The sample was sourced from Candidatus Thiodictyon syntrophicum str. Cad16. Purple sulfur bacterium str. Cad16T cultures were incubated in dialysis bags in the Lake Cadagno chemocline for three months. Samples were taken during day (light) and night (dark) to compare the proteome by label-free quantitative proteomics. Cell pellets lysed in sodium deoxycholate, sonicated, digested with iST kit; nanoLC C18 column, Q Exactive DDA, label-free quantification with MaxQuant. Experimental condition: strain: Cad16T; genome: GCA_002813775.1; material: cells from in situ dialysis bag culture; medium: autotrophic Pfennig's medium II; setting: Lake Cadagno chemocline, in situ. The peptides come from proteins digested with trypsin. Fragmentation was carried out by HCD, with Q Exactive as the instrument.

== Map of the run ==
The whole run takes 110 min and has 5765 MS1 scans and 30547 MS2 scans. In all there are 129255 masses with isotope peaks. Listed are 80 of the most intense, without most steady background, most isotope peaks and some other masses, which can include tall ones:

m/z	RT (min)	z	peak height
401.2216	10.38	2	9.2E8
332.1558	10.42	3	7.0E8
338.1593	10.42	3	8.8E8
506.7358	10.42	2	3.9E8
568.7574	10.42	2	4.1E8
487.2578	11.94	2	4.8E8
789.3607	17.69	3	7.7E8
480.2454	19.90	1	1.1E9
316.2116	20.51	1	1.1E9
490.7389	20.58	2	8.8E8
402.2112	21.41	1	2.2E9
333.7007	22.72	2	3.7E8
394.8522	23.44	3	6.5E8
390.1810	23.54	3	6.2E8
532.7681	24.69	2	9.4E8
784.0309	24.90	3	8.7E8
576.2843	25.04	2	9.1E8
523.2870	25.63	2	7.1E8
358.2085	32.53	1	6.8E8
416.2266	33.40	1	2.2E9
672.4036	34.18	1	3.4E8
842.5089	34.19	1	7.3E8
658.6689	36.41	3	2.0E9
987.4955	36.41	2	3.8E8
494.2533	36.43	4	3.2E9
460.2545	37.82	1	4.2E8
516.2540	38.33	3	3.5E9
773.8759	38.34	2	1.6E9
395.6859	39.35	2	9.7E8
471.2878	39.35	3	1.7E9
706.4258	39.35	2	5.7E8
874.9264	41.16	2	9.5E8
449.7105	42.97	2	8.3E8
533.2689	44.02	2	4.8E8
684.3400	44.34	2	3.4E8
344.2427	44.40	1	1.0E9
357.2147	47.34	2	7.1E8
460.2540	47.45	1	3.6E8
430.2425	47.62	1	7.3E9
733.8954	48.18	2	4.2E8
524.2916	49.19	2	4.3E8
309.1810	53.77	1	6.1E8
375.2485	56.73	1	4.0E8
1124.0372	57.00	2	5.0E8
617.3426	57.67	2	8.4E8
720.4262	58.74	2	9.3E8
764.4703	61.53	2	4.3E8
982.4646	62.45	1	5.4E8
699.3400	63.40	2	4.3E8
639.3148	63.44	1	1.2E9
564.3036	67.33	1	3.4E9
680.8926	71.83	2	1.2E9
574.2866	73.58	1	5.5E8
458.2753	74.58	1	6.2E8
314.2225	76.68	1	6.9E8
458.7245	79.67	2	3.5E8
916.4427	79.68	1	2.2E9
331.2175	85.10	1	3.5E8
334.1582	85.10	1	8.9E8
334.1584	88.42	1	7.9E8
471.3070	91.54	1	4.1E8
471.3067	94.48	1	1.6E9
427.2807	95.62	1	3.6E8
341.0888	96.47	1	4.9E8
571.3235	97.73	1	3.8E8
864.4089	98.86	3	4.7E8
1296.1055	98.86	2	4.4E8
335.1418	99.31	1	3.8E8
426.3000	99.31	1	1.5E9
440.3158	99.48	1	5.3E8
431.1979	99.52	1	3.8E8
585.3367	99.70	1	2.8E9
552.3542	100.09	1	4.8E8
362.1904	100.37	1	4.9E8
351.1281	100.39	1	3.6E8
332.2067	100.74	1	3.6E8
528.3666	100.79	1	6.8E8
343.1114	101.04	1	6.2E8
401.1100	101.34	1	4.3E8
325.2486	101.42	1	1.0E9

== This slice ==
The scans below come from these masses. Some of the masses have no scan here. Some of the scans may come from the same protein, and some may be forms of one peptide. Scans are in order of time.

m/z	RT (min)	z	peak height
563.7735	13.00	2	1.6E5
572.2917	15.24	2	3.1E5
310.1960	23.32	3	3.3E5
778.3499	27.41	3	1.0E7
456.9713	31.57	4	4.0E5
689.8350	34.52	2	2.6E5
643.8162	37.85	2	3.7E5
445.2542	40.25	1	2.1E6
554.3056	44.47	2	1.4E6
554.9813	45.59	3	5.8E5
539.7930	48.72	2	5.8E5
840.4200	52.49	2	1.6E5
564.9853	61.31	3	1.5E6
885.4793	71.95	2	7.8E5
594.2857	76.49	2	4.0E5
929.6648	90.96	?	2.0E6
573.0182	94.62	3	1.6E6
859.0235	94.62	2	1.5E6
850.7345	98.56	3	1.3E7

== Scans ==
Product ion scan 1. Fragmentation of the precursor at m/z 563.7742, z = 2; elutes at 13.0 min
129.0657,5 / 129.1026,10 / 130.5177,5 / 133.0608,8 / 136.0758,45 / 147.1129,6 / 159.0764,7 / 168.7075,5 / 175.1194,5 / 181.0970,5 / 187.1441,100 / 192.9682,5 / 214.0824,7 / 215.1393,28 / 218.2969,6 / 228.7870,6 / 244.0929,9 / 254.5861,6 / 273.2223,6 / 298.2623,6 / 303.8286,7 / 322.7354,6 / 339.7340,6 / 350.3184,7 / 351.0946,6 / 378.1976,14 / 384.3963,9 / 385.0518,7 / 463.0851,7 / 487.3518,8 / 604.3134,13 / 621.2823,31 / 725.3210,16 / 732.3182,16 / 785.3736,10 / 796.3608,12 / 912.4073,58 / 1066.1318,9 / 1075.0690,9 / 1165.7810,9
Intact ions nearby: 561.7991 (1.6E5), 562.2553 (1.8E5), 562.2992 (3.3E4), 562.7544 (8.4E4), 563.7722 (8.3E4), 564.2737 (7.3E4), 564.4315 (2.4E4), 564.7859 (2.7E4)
ID: TLYQQDSGSK
Estimated probability: 80%
Source protein: Multidrug transporter subunit MdtA (THSYN_18555, A0A2K8UCG0, Candidatus Thiodictyon), if the peptide is right
Fragment assignments:
| m/z | ion |
|---|---|
| 129.1026 | y(1)-H2O |
| 136.0758 | imm. Y |
| 147.1129 | y(1) |
| 187.1441 | a(2) |
| 215.1393 | b(2) |
| 244.0929 | internal QD |
| 621.2823 | y(6) |
| 732.3182 | b(6)-NH3 |
| 912.4073 | y(8) |

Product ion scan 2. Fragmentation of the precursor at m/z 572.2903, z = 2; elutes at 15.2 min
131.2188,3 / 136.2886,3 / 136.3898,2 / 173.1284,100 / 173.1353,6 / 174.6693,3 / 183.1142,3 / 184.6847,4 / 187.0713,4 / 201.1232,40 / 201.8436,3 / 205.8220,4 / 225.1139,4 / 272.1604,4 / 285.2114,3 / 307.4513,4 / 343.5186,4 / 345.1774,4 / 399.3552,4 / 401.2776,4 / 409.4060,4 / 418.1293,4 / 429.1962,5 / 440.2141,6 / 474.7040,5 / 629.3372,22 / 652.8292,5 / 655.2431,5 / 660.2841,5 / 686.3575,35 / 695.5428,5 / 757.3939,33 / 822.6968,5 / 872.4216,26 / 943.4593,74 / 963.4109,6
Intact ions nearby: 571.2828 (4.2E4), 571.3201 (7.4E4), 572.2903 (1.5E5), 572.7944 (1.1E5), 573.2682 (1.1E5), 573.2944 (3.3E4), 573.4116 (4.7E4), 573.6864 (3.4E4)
ID: TVADAGGARPGAT
Estimated probability: 99%
Source protein: Uncharacterized protein (THSYN_13315, A0A2K8U8G7, Candidatus Thiodictyon)
Fragment assignments:
| m/z | ion |
|---|---|
| 173.1284 | a(2) |
| 183.1142 | b(2)-H2O |
| 187.0713 | internal AD |
| 201.1232 | b(2) |
| 272.1604 | b(3) |
| 345.1774 | y(4) |
| 440.2141 | b(5)-H2O |
| 629.3372 | y(7) |
| 686.3575 | y(8) |
| 757.3939 | y(9) |
| 872.4216 | y(10) |
| 943.4593 | y(11) |

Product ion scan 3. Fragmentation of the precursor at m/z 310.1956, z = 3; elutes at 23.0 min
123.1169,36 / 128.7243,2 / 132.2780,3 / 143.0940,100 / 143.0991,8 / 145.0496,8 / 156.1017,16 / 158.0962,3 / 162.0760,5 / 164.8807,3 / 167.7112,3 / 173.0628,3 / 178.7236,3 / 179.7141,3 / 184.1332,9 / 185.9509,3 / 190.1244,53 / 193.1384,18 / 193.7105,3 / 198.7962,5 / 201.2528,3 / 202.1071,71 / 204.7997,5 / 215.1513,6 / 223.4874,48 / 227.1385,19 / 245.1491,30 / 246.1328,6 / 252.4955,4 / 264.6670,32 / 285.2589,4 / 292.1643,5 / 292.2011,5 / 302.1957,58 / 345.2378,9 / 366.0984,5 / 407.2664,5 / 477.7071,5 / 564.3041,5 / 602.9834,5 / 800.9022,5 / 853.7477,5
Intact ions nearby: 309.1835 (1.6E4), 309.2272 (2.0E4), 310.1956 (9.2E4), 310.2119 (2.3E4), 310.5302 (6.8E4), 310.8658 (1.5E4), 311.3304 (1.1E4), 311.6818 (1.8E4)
ID: no peptide assigned

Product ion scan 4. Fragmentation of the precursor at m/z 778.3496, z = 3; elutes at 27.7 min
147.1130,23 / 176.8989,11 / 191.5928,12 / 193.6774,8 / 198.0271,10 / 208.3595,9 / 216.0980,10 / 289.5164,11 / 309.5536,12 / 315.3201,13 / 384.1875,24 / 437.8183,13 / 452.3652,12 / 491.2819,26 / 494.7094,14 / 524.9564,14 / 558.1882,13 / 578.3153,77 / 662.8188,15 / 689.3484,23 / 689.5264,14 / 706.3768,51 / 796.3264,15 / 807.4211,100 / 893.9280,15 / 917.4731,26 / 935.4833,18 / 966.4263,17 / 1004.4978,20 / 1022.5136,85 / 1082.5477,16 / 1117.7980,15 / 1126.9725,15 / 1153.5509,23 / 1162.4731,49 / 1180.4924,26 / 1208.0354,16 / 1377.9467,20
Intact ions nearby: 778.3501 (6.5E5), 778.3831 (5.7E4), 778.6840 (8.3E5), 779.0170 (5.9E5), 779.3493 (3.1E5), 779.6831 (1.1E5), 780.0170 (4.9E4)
ID: not identified

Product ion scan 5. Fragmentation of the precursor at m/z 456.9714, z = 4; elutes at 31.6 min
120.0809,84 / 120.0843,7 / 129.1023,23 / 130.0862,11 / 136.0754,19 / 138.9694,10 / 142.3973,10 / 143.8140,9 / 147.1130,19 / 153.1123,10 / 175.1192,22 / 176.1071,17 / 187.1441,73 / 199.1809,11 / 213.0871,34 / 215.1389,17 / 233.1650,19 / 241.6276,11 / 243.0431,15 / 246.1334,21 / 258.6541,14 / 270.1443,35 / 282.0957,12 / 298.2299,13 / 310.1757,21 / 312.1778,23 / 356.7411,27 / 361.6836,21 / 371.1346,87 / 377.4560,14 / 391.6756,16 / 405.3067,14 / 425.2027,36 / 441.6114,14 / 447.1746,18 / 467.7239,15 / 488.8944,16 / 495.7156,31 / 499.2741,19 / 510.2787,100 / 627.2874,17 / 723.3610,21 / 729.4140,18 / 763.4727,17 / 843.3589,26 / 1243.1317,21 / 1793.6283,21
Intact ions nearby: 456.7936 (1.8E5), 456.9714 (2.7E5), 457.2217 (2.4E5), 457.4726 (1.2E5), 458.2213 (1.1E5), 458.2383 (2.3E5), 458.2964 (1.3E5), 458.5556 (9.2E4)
ID: AARPNPDLFTDDAEHR
Estimated probability: 90%
Source protein: Glycine--tRNA ligase beta subunit (glyS, A0A2K8UGD7, Candidatus Thiodictyon)
Fragment assignments:
| m/z | ion |
|---|---|
| 120.0809 | imm. F |
| 175.1192 | y(1) |
| 312.1778 | y(2) |
| 361.6836 | b(7)++ |
| 495.7156 | y(8)++ |
| 510.2787 | b(5) |
| 627.2874 | y(5) |
| 843.3589 | y(7) |

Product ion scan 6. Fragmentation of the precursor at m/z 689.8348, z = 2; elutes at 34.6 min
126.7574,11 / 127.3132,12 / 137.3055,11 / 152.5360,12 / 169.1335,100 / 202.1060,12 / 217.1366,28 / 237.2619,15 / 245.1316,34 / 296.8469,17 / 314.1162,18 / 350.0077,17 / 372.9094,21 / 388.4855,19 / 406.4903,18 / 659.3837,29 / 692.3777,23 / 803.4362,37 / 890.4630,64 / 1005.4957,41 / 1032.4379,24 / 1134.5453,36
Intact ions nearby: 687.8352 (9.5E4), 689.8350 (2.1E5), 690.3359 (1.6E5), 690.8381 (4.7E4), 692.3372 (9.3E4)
ID: LMEDSGSVQSVAR
Estimated probability: 90%
Source protein: Transporter (THSYN_18355, A0A2K8UAV8, Candidatus Thiodictyon)
Fragment assignments:
| m/z | ion |
|---|---|
| 217.1366 | a(2) |
| 245.1316 | b(2) |
| 659.3837 | y(6) |
| 803.4362 | y(8) |
| 890.4630 | y(9) |
| 1005.4957 | y(10) |
| 1134.5453 | y(11) |

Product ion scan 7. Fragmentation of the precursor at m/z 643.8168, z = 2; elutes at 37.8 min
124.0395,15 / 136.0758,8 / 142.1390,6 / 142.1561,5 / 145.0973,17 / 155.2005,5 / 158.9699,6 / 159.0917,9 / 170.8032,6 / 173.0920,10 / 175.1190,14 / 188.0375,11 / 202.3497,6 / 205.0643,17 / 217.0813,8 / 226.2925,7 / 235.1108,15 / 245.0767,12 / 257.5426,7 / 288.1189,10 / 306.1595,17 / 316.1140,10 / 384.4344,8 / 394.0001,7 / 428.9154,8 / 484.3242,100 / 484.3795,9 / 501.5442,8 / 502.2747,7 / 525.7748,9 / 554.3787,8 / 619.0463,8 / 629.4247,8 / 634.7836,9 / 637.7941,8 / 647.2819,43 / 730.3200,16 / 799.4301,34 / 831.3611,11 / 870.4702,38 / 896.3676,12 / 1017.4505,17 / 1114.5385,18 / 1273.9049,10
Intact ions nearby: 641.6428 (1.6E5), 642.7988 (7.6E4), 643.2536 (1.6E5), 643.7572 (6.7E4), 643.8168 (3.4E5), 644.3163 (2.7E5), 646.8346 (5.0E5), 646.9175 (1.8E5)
ID: TADEAAEDPLVR
Estimated probability: 99%
Source protein: Transporter (THSYN_18355, A0A2K8UAV8, Candidatus Thiodictyon)
Fragment assignments:
| m/z | ion |
|---|---|
| 145.0973 | a(2) |
| 173.0920 | b(2) |
| 175.1190 | y(1) |
| 288.1189 | b(3) |
| 316.1140 | internal ADE |
| 484.3242 | y(4) |
| 799.4301 | y(7) |
| 870.4702 | y(8) |
| 1114.5385 | y(10) |

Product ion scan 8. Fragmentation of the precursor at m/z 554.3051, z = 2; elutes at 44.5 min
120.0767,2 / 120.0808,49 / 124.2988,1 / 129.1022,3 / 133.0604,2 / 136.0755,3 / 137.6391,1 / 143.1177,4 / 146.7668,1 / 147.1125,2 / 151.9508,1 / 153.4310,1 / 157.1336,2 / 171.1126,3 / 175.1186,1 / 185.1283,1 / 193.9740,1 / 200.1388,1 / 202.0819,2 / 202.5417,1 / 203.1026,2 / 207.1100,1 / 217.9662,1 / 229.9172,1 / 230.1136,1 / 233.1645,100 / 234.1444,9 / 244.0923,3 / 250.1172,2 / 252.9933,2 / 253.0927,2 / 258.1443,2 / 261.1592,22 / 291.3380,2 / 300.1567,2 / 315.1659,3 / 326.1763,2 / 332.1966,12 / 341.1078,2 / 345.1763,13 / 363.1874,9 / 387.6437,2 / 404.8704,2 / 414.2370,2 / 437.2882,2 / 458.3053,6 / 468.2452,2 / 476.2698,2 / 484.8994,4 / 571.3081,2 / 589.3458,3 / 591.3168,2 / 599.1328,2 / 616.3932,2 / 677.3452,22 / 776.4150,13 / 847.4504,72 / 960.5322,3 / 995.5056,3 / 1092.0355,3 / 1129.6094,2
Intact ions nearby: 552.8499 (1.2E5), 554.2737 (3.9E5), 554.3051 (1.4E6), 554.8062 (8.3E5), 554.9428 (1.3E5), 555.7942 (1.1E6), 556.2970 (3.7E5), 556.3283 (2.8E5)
ID: FIAVSNIESK
Estimated probability: 99%
Source protein: Glycine--tRNA ligase beta subunit (glyS, A0A2K8UGD7, Candidatus Thiodictyon)
Fragment assignments:
| m/z | ion |
|---|---|
| 120.0808 | imm. F |
| 129.1022 | y(1)-H2O |
| 143.1177 | internal AV-CO |
| 147.1125 | y(1) |
| 157.1336 | internal IA-CO |
| 171.1126 | internal AV |
| 185.1283 | internal IA |
| 202.0819 | internal SN |
| 233.1645 | a(2) |
| 234.1444 | y(2) |
| 258.1443 | internal AVS |
| 261.1592 | b(2) |
| 315.1659 | internal SNI |
| 332.1966 | b(3) |
| 345.1763 | y(3)-H2O |
| 363.1874 | y(3) |
| 414.2370 | internal VSNI |
| 476.2698 | y(4) |
| 677.3452 | y(6) |
| 776.4150 | y(7) |
| 847.4504 | y(8) |
| 960.5322 | y(9) |

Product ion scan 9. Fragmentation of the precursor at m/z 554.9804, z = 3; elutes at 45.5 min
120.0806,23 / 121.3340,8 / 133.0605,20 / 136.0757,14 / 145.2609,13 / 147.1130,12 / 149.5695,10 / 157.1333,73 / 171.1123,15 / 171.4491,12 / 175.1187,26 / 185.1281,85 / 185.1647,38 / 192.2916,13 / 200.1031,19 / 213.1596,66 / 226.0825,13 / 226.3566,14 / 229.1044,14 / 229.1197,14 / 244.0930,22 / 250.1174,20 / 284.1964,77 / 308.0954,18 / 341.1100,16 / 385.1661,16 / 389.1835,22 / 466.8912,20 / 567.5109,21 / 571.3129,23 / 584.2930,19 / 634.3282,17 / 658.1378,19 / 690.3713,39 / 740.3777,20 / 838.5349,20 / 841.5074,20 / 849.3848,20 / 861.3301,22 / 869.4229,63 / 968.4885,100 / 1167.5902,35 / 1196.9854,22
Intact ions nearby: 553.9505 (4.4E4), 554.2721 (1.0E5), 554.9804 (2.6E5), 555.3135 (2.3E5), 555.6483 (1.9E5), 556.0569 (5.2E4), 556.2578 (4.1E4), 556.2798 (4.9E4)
ID: LAVLVAQVETQQAHR
Estimated probability: 99%
Source protein: Glycine--tRNA ligase beta subunit (glyS, A0A2K8UGD7, Candidatus Thiodictyon)
Fragment assignments:
| m/z | ion |
|---|---|
| 157.1333 | a(2) |
| 171.1123 | internal AV |
| 175.1187 | y(1) |
| 185.1281 | b(2) |
| 185.1647 | internal VL-CO |
| 200.1031 | internal AQ |
| 213.1596 | internal VL |
| 229.1197 | internal VE |
| 284.1964 | b(3) |
| 584.2930 | y(10)++ |
| 690.3713 | y(12)++ |
| 740.3777 | y(6) |
| 869.4229 | y(7) |
| 968.4885 | y(8) |
| 1167.5902 | y(10) |

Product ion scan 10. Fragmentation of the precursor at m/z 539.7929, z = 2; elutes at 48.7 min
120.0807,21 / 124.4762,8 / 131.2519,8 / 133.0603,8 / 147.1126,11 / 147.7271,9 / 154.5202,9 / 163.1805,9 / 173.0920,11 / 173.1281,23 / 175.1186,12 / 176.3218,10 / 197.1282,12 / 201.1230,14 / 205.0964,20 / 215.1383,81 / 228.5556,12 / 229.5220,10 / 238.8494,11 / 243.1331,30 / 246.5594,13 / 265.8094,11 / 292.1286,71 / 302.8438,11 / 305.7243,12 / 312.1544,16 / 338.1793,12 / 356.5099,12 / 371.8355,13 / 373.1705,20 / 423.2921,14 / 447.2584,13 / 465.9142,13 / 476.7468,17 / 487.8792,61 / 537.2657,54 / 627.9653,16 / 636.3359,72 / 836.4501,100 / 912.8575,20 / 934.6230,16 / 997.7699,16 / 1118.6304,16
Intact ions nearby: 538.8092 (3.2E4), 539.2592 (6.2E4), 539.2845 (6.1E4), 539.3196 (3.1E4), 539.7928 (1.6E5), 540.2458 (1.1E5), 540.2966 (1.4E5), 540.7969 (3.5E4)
ID: LESIVFQDK
Estimated probability: 75%
Source protein: Glycine--tRNA ligase beta subunit (glyS, A0A2K8UGD7, Candidatus Thiodictyon), if the peptide is right
Fragment assignments:
| m/z | ion |
|---|---|
| 120.0807 | imm. F |
| 147.1126 | y(1) |
| 173.1281 | internal SI-CO |
| 201.1230 | internal SI |
| 215.1383 | a(2) |
| 243.1331 | b(2) |
| 312.1544 | b(3)-H2O |
| 373.1705 | y(3)-NH3 |
| 447.2584 | internal SIVF |
| 537.2657 | y(4) |
| 636.3359 | y(5) |
| 836.4501 | y(7) |

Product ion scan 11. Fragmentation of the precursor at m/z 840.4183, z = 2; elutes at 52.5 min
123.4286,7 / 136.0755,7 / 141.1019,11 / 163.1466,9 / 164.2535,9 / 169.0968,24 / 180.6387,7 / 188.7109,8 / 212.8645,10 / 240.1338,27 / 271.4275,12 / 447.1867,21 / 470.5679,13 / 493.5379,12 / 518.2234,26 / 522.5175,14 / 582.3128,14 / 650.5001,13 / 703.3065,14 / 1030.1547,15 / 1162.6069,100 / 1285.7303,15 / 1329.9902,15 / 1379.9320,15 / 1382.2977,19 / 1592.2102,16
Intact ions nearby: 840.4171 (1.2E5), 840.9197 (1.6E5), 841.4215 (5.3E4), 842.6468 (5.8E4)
ID: YDPAAPGTFSSGSPVVK
Estimated probability: 60%
Source protein: Peptidase M15C domain-containing protein (THSYN_04595, A0A2K8U3Z0, Candidatus Thiodictyon), if the peptide is right
Fragment assignments:
| m/z | ion |
|---|---|
| 136.0755 | imm. Y |
| 240.1338 | internal PAA |
| 447.1867 | b(4) |
| 518.2234 | b(5) |
| 1162.6069 | y(12) |

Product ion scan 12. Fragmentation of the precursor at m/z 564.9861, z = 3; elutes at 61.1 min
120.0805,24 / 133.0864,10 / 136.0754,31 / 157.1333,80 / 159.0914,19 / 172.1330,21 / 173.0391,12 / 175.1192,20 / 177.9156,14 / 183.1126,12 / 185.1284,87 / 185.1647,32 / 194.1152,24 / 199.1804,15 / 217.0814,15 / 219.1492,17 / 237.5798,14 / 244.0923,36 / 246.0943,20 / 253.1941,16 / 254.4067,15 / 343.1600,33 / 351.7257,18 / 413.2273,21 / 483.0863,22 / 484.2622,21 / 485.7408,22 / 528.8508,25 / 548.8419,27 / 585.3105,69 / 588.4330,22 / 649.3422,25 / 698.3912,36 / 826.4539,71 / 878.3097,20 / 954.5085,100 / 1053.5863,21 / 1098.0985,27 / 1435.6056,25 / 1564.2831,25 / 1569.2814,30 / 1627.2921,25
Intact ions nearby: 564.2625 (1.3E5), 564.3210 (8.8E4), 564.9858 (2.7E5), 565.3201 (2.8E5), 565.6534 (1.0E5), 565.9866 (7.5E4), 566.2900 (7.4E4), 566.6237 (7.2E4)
ID: ALIVDQVQQLTATHR
Estimated probability: 99%
Source protein: Glycine--tRNA ligase beta subunit (glyS, A0A2K8UGD7, Candidatus Thiodictyon)
Fragment assignments:
| m/z | ion |
|---|---|
| 157.1333 | a(2) |
| 175.1192 | y(1) |
| 185.1284 | b(2) |
| 244.0923 | internal DQ |
| 343.1600 | internal VDQ |
| 413.2273 | y(3) |
| 484.2622 | y(4) |
| 585.3105 | y(5) |
| 698.3912 | y(6) |
| 826.4539 | y(7) |
| 954.5085 | y(8) |
| 1053.5863 | y(9) |

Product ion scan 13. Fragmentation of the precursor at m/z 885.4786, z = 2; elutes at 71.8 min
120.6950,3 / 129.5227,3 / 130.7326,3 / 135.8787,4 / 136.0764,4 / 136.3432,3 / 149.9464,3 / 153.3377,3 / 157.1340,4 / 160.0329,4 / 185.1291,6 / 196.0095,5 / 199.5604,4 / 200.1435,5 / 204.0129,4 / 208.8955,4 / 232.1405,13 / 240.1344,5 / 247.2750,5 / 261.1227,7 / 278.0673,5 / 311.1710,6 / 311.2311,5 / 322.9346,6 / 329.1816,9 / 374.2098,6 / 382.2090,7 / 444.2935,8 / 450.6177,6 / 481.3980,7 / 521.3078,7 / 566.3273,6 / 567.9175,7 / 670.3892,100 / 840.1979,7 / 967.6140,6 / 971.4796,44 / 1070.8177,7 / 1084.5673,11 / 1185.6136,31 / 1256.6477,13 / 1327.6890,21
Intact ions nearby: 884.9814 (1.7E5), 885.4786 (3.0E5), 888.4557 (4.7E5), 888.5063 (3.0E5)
ID: LAGSIAATIGEDPELVGR via the M+1 peak
Estimated probability: 99%
Source protein: Glycine--tRNA ligase beta subunit (glyS, A0A2K8UGD7, Candidatus Thiodictyon)
Fragment assignments:
| m/z | ion |
|---|---|
| 157.1340 | a(2) |
| 185.1291 | b(2) |
| 232.1405 | y(2) |
| 311.1710 | b(4)-H2O |
| 329.1816 | b(4) |
| 444.2935 | y(4) |
| 566.3273 | b(7)-H2O |
| 670.3892 | y(6) |
| 971.4796 | y(9) |
| 1084.5673 | y(10) |
| 1185.6136 | y(11) |
| 1256.6477 | y(12) |
| 1327.6890 | y(13) |

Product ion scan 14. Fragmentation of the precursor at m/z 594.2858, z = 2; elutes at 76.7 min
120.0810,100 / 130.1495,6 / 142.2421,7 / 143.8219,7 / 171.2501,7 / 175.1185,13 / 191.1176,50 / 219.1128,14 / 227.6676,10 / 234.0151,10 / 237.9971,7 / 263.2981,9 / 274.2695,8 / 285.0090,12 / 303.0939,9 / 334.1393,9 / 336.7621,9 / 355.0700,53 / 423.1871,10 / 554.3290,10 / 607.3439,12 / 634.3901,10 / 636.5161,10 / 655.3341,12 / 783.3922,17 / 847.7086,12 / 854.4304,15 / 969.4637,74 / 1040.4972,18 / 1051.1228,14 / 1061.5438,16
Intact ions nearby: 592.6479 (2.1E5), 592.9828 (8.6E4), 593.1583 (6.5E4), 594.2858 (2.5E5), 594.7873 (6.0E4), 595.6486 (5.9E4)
ID: FADAQFFWR
Estimated probability: 99%
Source protein: Glycine--tRNA ligase beta subunit (glyS, A0A2K8UGD7, Candidatus Thiodictyon)
Fragment assignments:
| m/z | ion |
|---|---|
| 120.0810 | imm. F |
| 175.1185 | y(1) |
| 191.1176 | a(2) |
| 219.1128 | b(2) |
| 334.1393 | b(3) |
| 655.3341 | y(4) |
| 783.3922 | y(5) |
| 854.4304 | y(6) |
| 969.4637 | y(7) |
| 1040.4972 | y(8) |

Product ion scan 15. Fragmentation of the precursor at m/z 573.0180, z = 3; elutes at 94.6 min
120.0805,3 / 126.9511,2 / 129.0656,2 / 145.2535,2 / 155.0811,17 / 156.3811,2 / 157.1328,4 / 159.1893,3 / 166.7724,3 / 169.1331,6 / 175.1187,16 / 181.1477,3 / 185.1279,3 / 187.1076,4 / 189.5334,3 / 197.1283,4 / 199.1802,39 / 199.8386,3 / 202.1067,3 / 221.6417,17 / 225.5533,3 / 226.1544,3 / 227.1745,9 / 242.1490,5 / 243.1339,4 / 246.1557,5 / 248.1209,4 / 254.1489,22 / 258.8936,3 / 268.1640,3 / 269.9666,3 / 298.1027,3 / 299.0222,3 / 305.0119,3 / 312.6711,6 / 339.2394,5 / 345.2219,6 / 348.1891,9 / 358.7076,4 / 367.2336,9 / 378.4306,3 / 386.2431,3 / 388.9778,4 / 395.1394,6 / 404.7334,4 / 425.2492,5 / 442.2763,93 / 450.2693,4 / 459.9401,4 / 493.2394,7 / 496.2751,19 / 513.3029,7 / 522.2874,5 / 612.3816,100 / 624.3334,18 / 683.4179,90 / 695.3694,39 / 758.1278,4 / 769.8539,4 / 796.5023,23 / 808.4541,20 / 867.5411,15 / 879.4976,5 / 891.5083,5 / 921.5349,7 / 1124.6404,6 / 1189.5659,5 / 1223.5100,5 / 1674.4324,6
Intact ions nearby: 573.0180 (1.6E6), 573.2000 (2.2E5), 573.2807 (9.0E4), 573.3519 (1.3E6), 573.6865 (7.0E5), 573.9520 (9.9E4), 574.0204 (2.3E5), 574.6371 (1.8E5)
ID: LLPGVLEQALAGLPVAR
Estimated probability: 99%
Source protein: Glycine--tRNA ligase beta subunit (glyS, A0A2K8UGD7, Candidatus Thiodictyon)
Fragment assignments:
| m/z | ion |
|---|---|
| 129.0656 | internal AG |
| 155.0811 | internal PG |
| 157.1328 | internal AL-CO |
| 169.1331 | internal PV-CO |
| 175.1187 | y(1) |
| 185.1279 | internal AL |
| 197.1283 | internal PV |
| 199.1802 | a(2) |
| 221.6417 | y(4)++ |
| 227.1745 | b(2) |
| 242.1490 | internal LAG |
| 243.1339 | internal LE |
| 246.1557 | y(2) |
| 254.1489 | internal PGV |
| 268.1640 | internal LPG |
| 345.2219 | y(3) |
| 367.2336 | internal LPGV |
| 425.2492 | y(4)-NH3 |
| 442.2763 | y(4) |
| 496.2751 | internal PGVLE |
| 612.3816 | y(6) |
| 624.3334 | internal PGVLEQ |
| 683.4179 | y(7) |
| 796.5023 | y(8) |
| 867.5411 | y(9) |
| 921.5349 | b(9) |
| 1124.6404 | y(11) |

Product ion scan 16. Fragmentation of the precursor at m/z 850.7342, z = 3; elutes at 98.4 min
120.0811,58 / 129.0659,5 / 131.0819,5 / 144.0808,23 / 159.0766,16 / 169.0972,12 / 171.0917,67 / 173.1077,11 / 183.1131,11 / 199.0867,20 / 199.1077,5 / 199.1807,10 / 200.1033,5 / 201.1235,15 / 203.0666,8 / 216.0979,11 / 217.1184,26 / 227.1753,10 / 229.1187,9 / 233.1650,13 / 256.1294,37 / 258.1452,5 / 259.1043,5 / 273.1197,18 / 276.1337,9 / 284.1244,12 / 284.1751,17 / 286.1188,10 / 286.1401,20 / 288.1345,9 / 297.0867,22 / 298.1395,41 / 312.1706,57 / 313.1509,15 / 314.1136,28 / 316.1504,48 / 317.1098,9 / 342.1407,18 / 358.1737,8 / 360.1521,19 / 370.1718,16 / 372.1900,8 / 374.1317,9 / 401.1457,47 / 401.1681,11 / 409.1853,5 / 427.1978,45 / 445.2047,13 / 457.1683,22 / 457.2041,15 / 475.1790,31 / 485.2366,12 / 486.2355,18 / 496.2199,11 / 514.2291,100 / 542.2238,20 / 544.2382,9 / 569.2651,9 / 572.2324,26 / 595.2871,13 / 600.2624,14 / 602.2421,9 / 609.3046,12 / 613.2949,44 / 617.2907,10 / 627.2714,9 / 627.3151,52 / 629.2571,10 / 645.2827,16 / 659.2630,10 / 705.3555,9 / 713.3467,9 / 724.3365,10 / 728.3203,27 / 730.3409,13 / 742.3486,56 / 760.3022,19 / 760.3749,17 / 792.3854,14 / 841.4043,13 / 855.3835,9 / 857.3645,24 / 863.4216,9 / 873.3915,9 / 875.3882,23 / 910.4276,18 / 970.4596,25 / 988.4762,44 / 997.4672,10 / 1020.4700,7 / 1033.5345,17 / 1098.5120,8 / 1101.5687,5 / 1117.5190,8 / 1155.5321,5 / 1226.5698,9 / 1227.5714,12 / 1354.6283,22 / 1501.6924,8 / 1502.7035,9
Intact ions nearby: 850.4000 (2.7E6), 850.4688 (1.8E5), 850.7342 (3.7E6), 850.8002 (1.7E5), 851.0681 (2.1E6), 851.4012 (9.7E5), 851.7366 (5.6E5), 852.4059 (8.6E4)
ID: unidentified

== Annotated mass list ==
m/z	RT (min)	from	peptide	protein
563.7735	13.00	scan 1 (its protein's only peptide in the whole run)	TLYQQDSGSK (uncertain)	Multidrug transporter subunit MdtA (A0A2K8UCG0), if the peptide is right (rests on one peptide)
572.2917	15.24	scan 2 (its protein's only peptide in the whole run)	TVADAGGARPGAT	Uncharacterized protein (A0A2K8U8G7) (rests on one peptide)
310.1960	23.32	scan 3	no label	-
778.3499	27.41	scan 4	no label	-
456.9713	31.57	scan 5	AARPNPDLFTDDAEHR	glyS
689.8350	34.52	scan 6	LMEDSGSVQSVAR	Transporter (A0A2K8UAV8)
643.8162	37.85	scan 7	TADEAAEDPLVR	Transporter (A0A2K8UAV8)
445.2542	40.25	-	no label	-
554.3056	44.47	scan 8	FIAVSNIESK	glyS
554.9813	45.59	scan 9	LAVLVAQVETQQAHR	glyS
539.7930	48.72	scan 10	LESIVFQDK (uncertain)	glyS, if the peptide is right
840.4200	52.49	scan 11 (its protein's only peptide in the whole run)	YDPAAPGTFSSGSPVVK (uncertain)	Peptidase M15C domain-containing protein (A0A2K8U3Z0), if the peptide is right (rests on one peptide)
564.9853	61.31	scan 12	ALIVDQVQQLTATHR	glyS
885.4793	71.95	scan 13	LAGSIAATIGEDPELVGR via the M+1 peak	glyS
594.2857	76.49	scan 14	FADAQFFWR	glyS
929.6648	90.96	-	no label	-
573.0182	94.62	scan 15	LLPGVLEQALAGLPVAR	glyS
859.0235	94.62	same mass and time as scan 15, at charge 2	LLPGVLEQALAGLPVAR	glyS
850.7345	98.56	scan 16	no label	-

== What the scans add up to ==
- Scans 5, 8, 9, 12, 13, 14 and 15: 7 peptides of Glycine--tRNA ligase beta subunit (glyS, A0A2K8UGD7, Candidatus Thiodictyon). These scans cover residues 53-67, 129-145, 223-237, 300-309, 326-334, 370-387 and 599-614 of its 699 residues. Scan 10 may belong here too.
- Scans 6 and 7: 2 peptides of Transporter (THSYN_18355, A0A2K8UAV8, Candidatus Thiodictyon). These scans cover residues 74-86 and 222-233 of its 488 residues.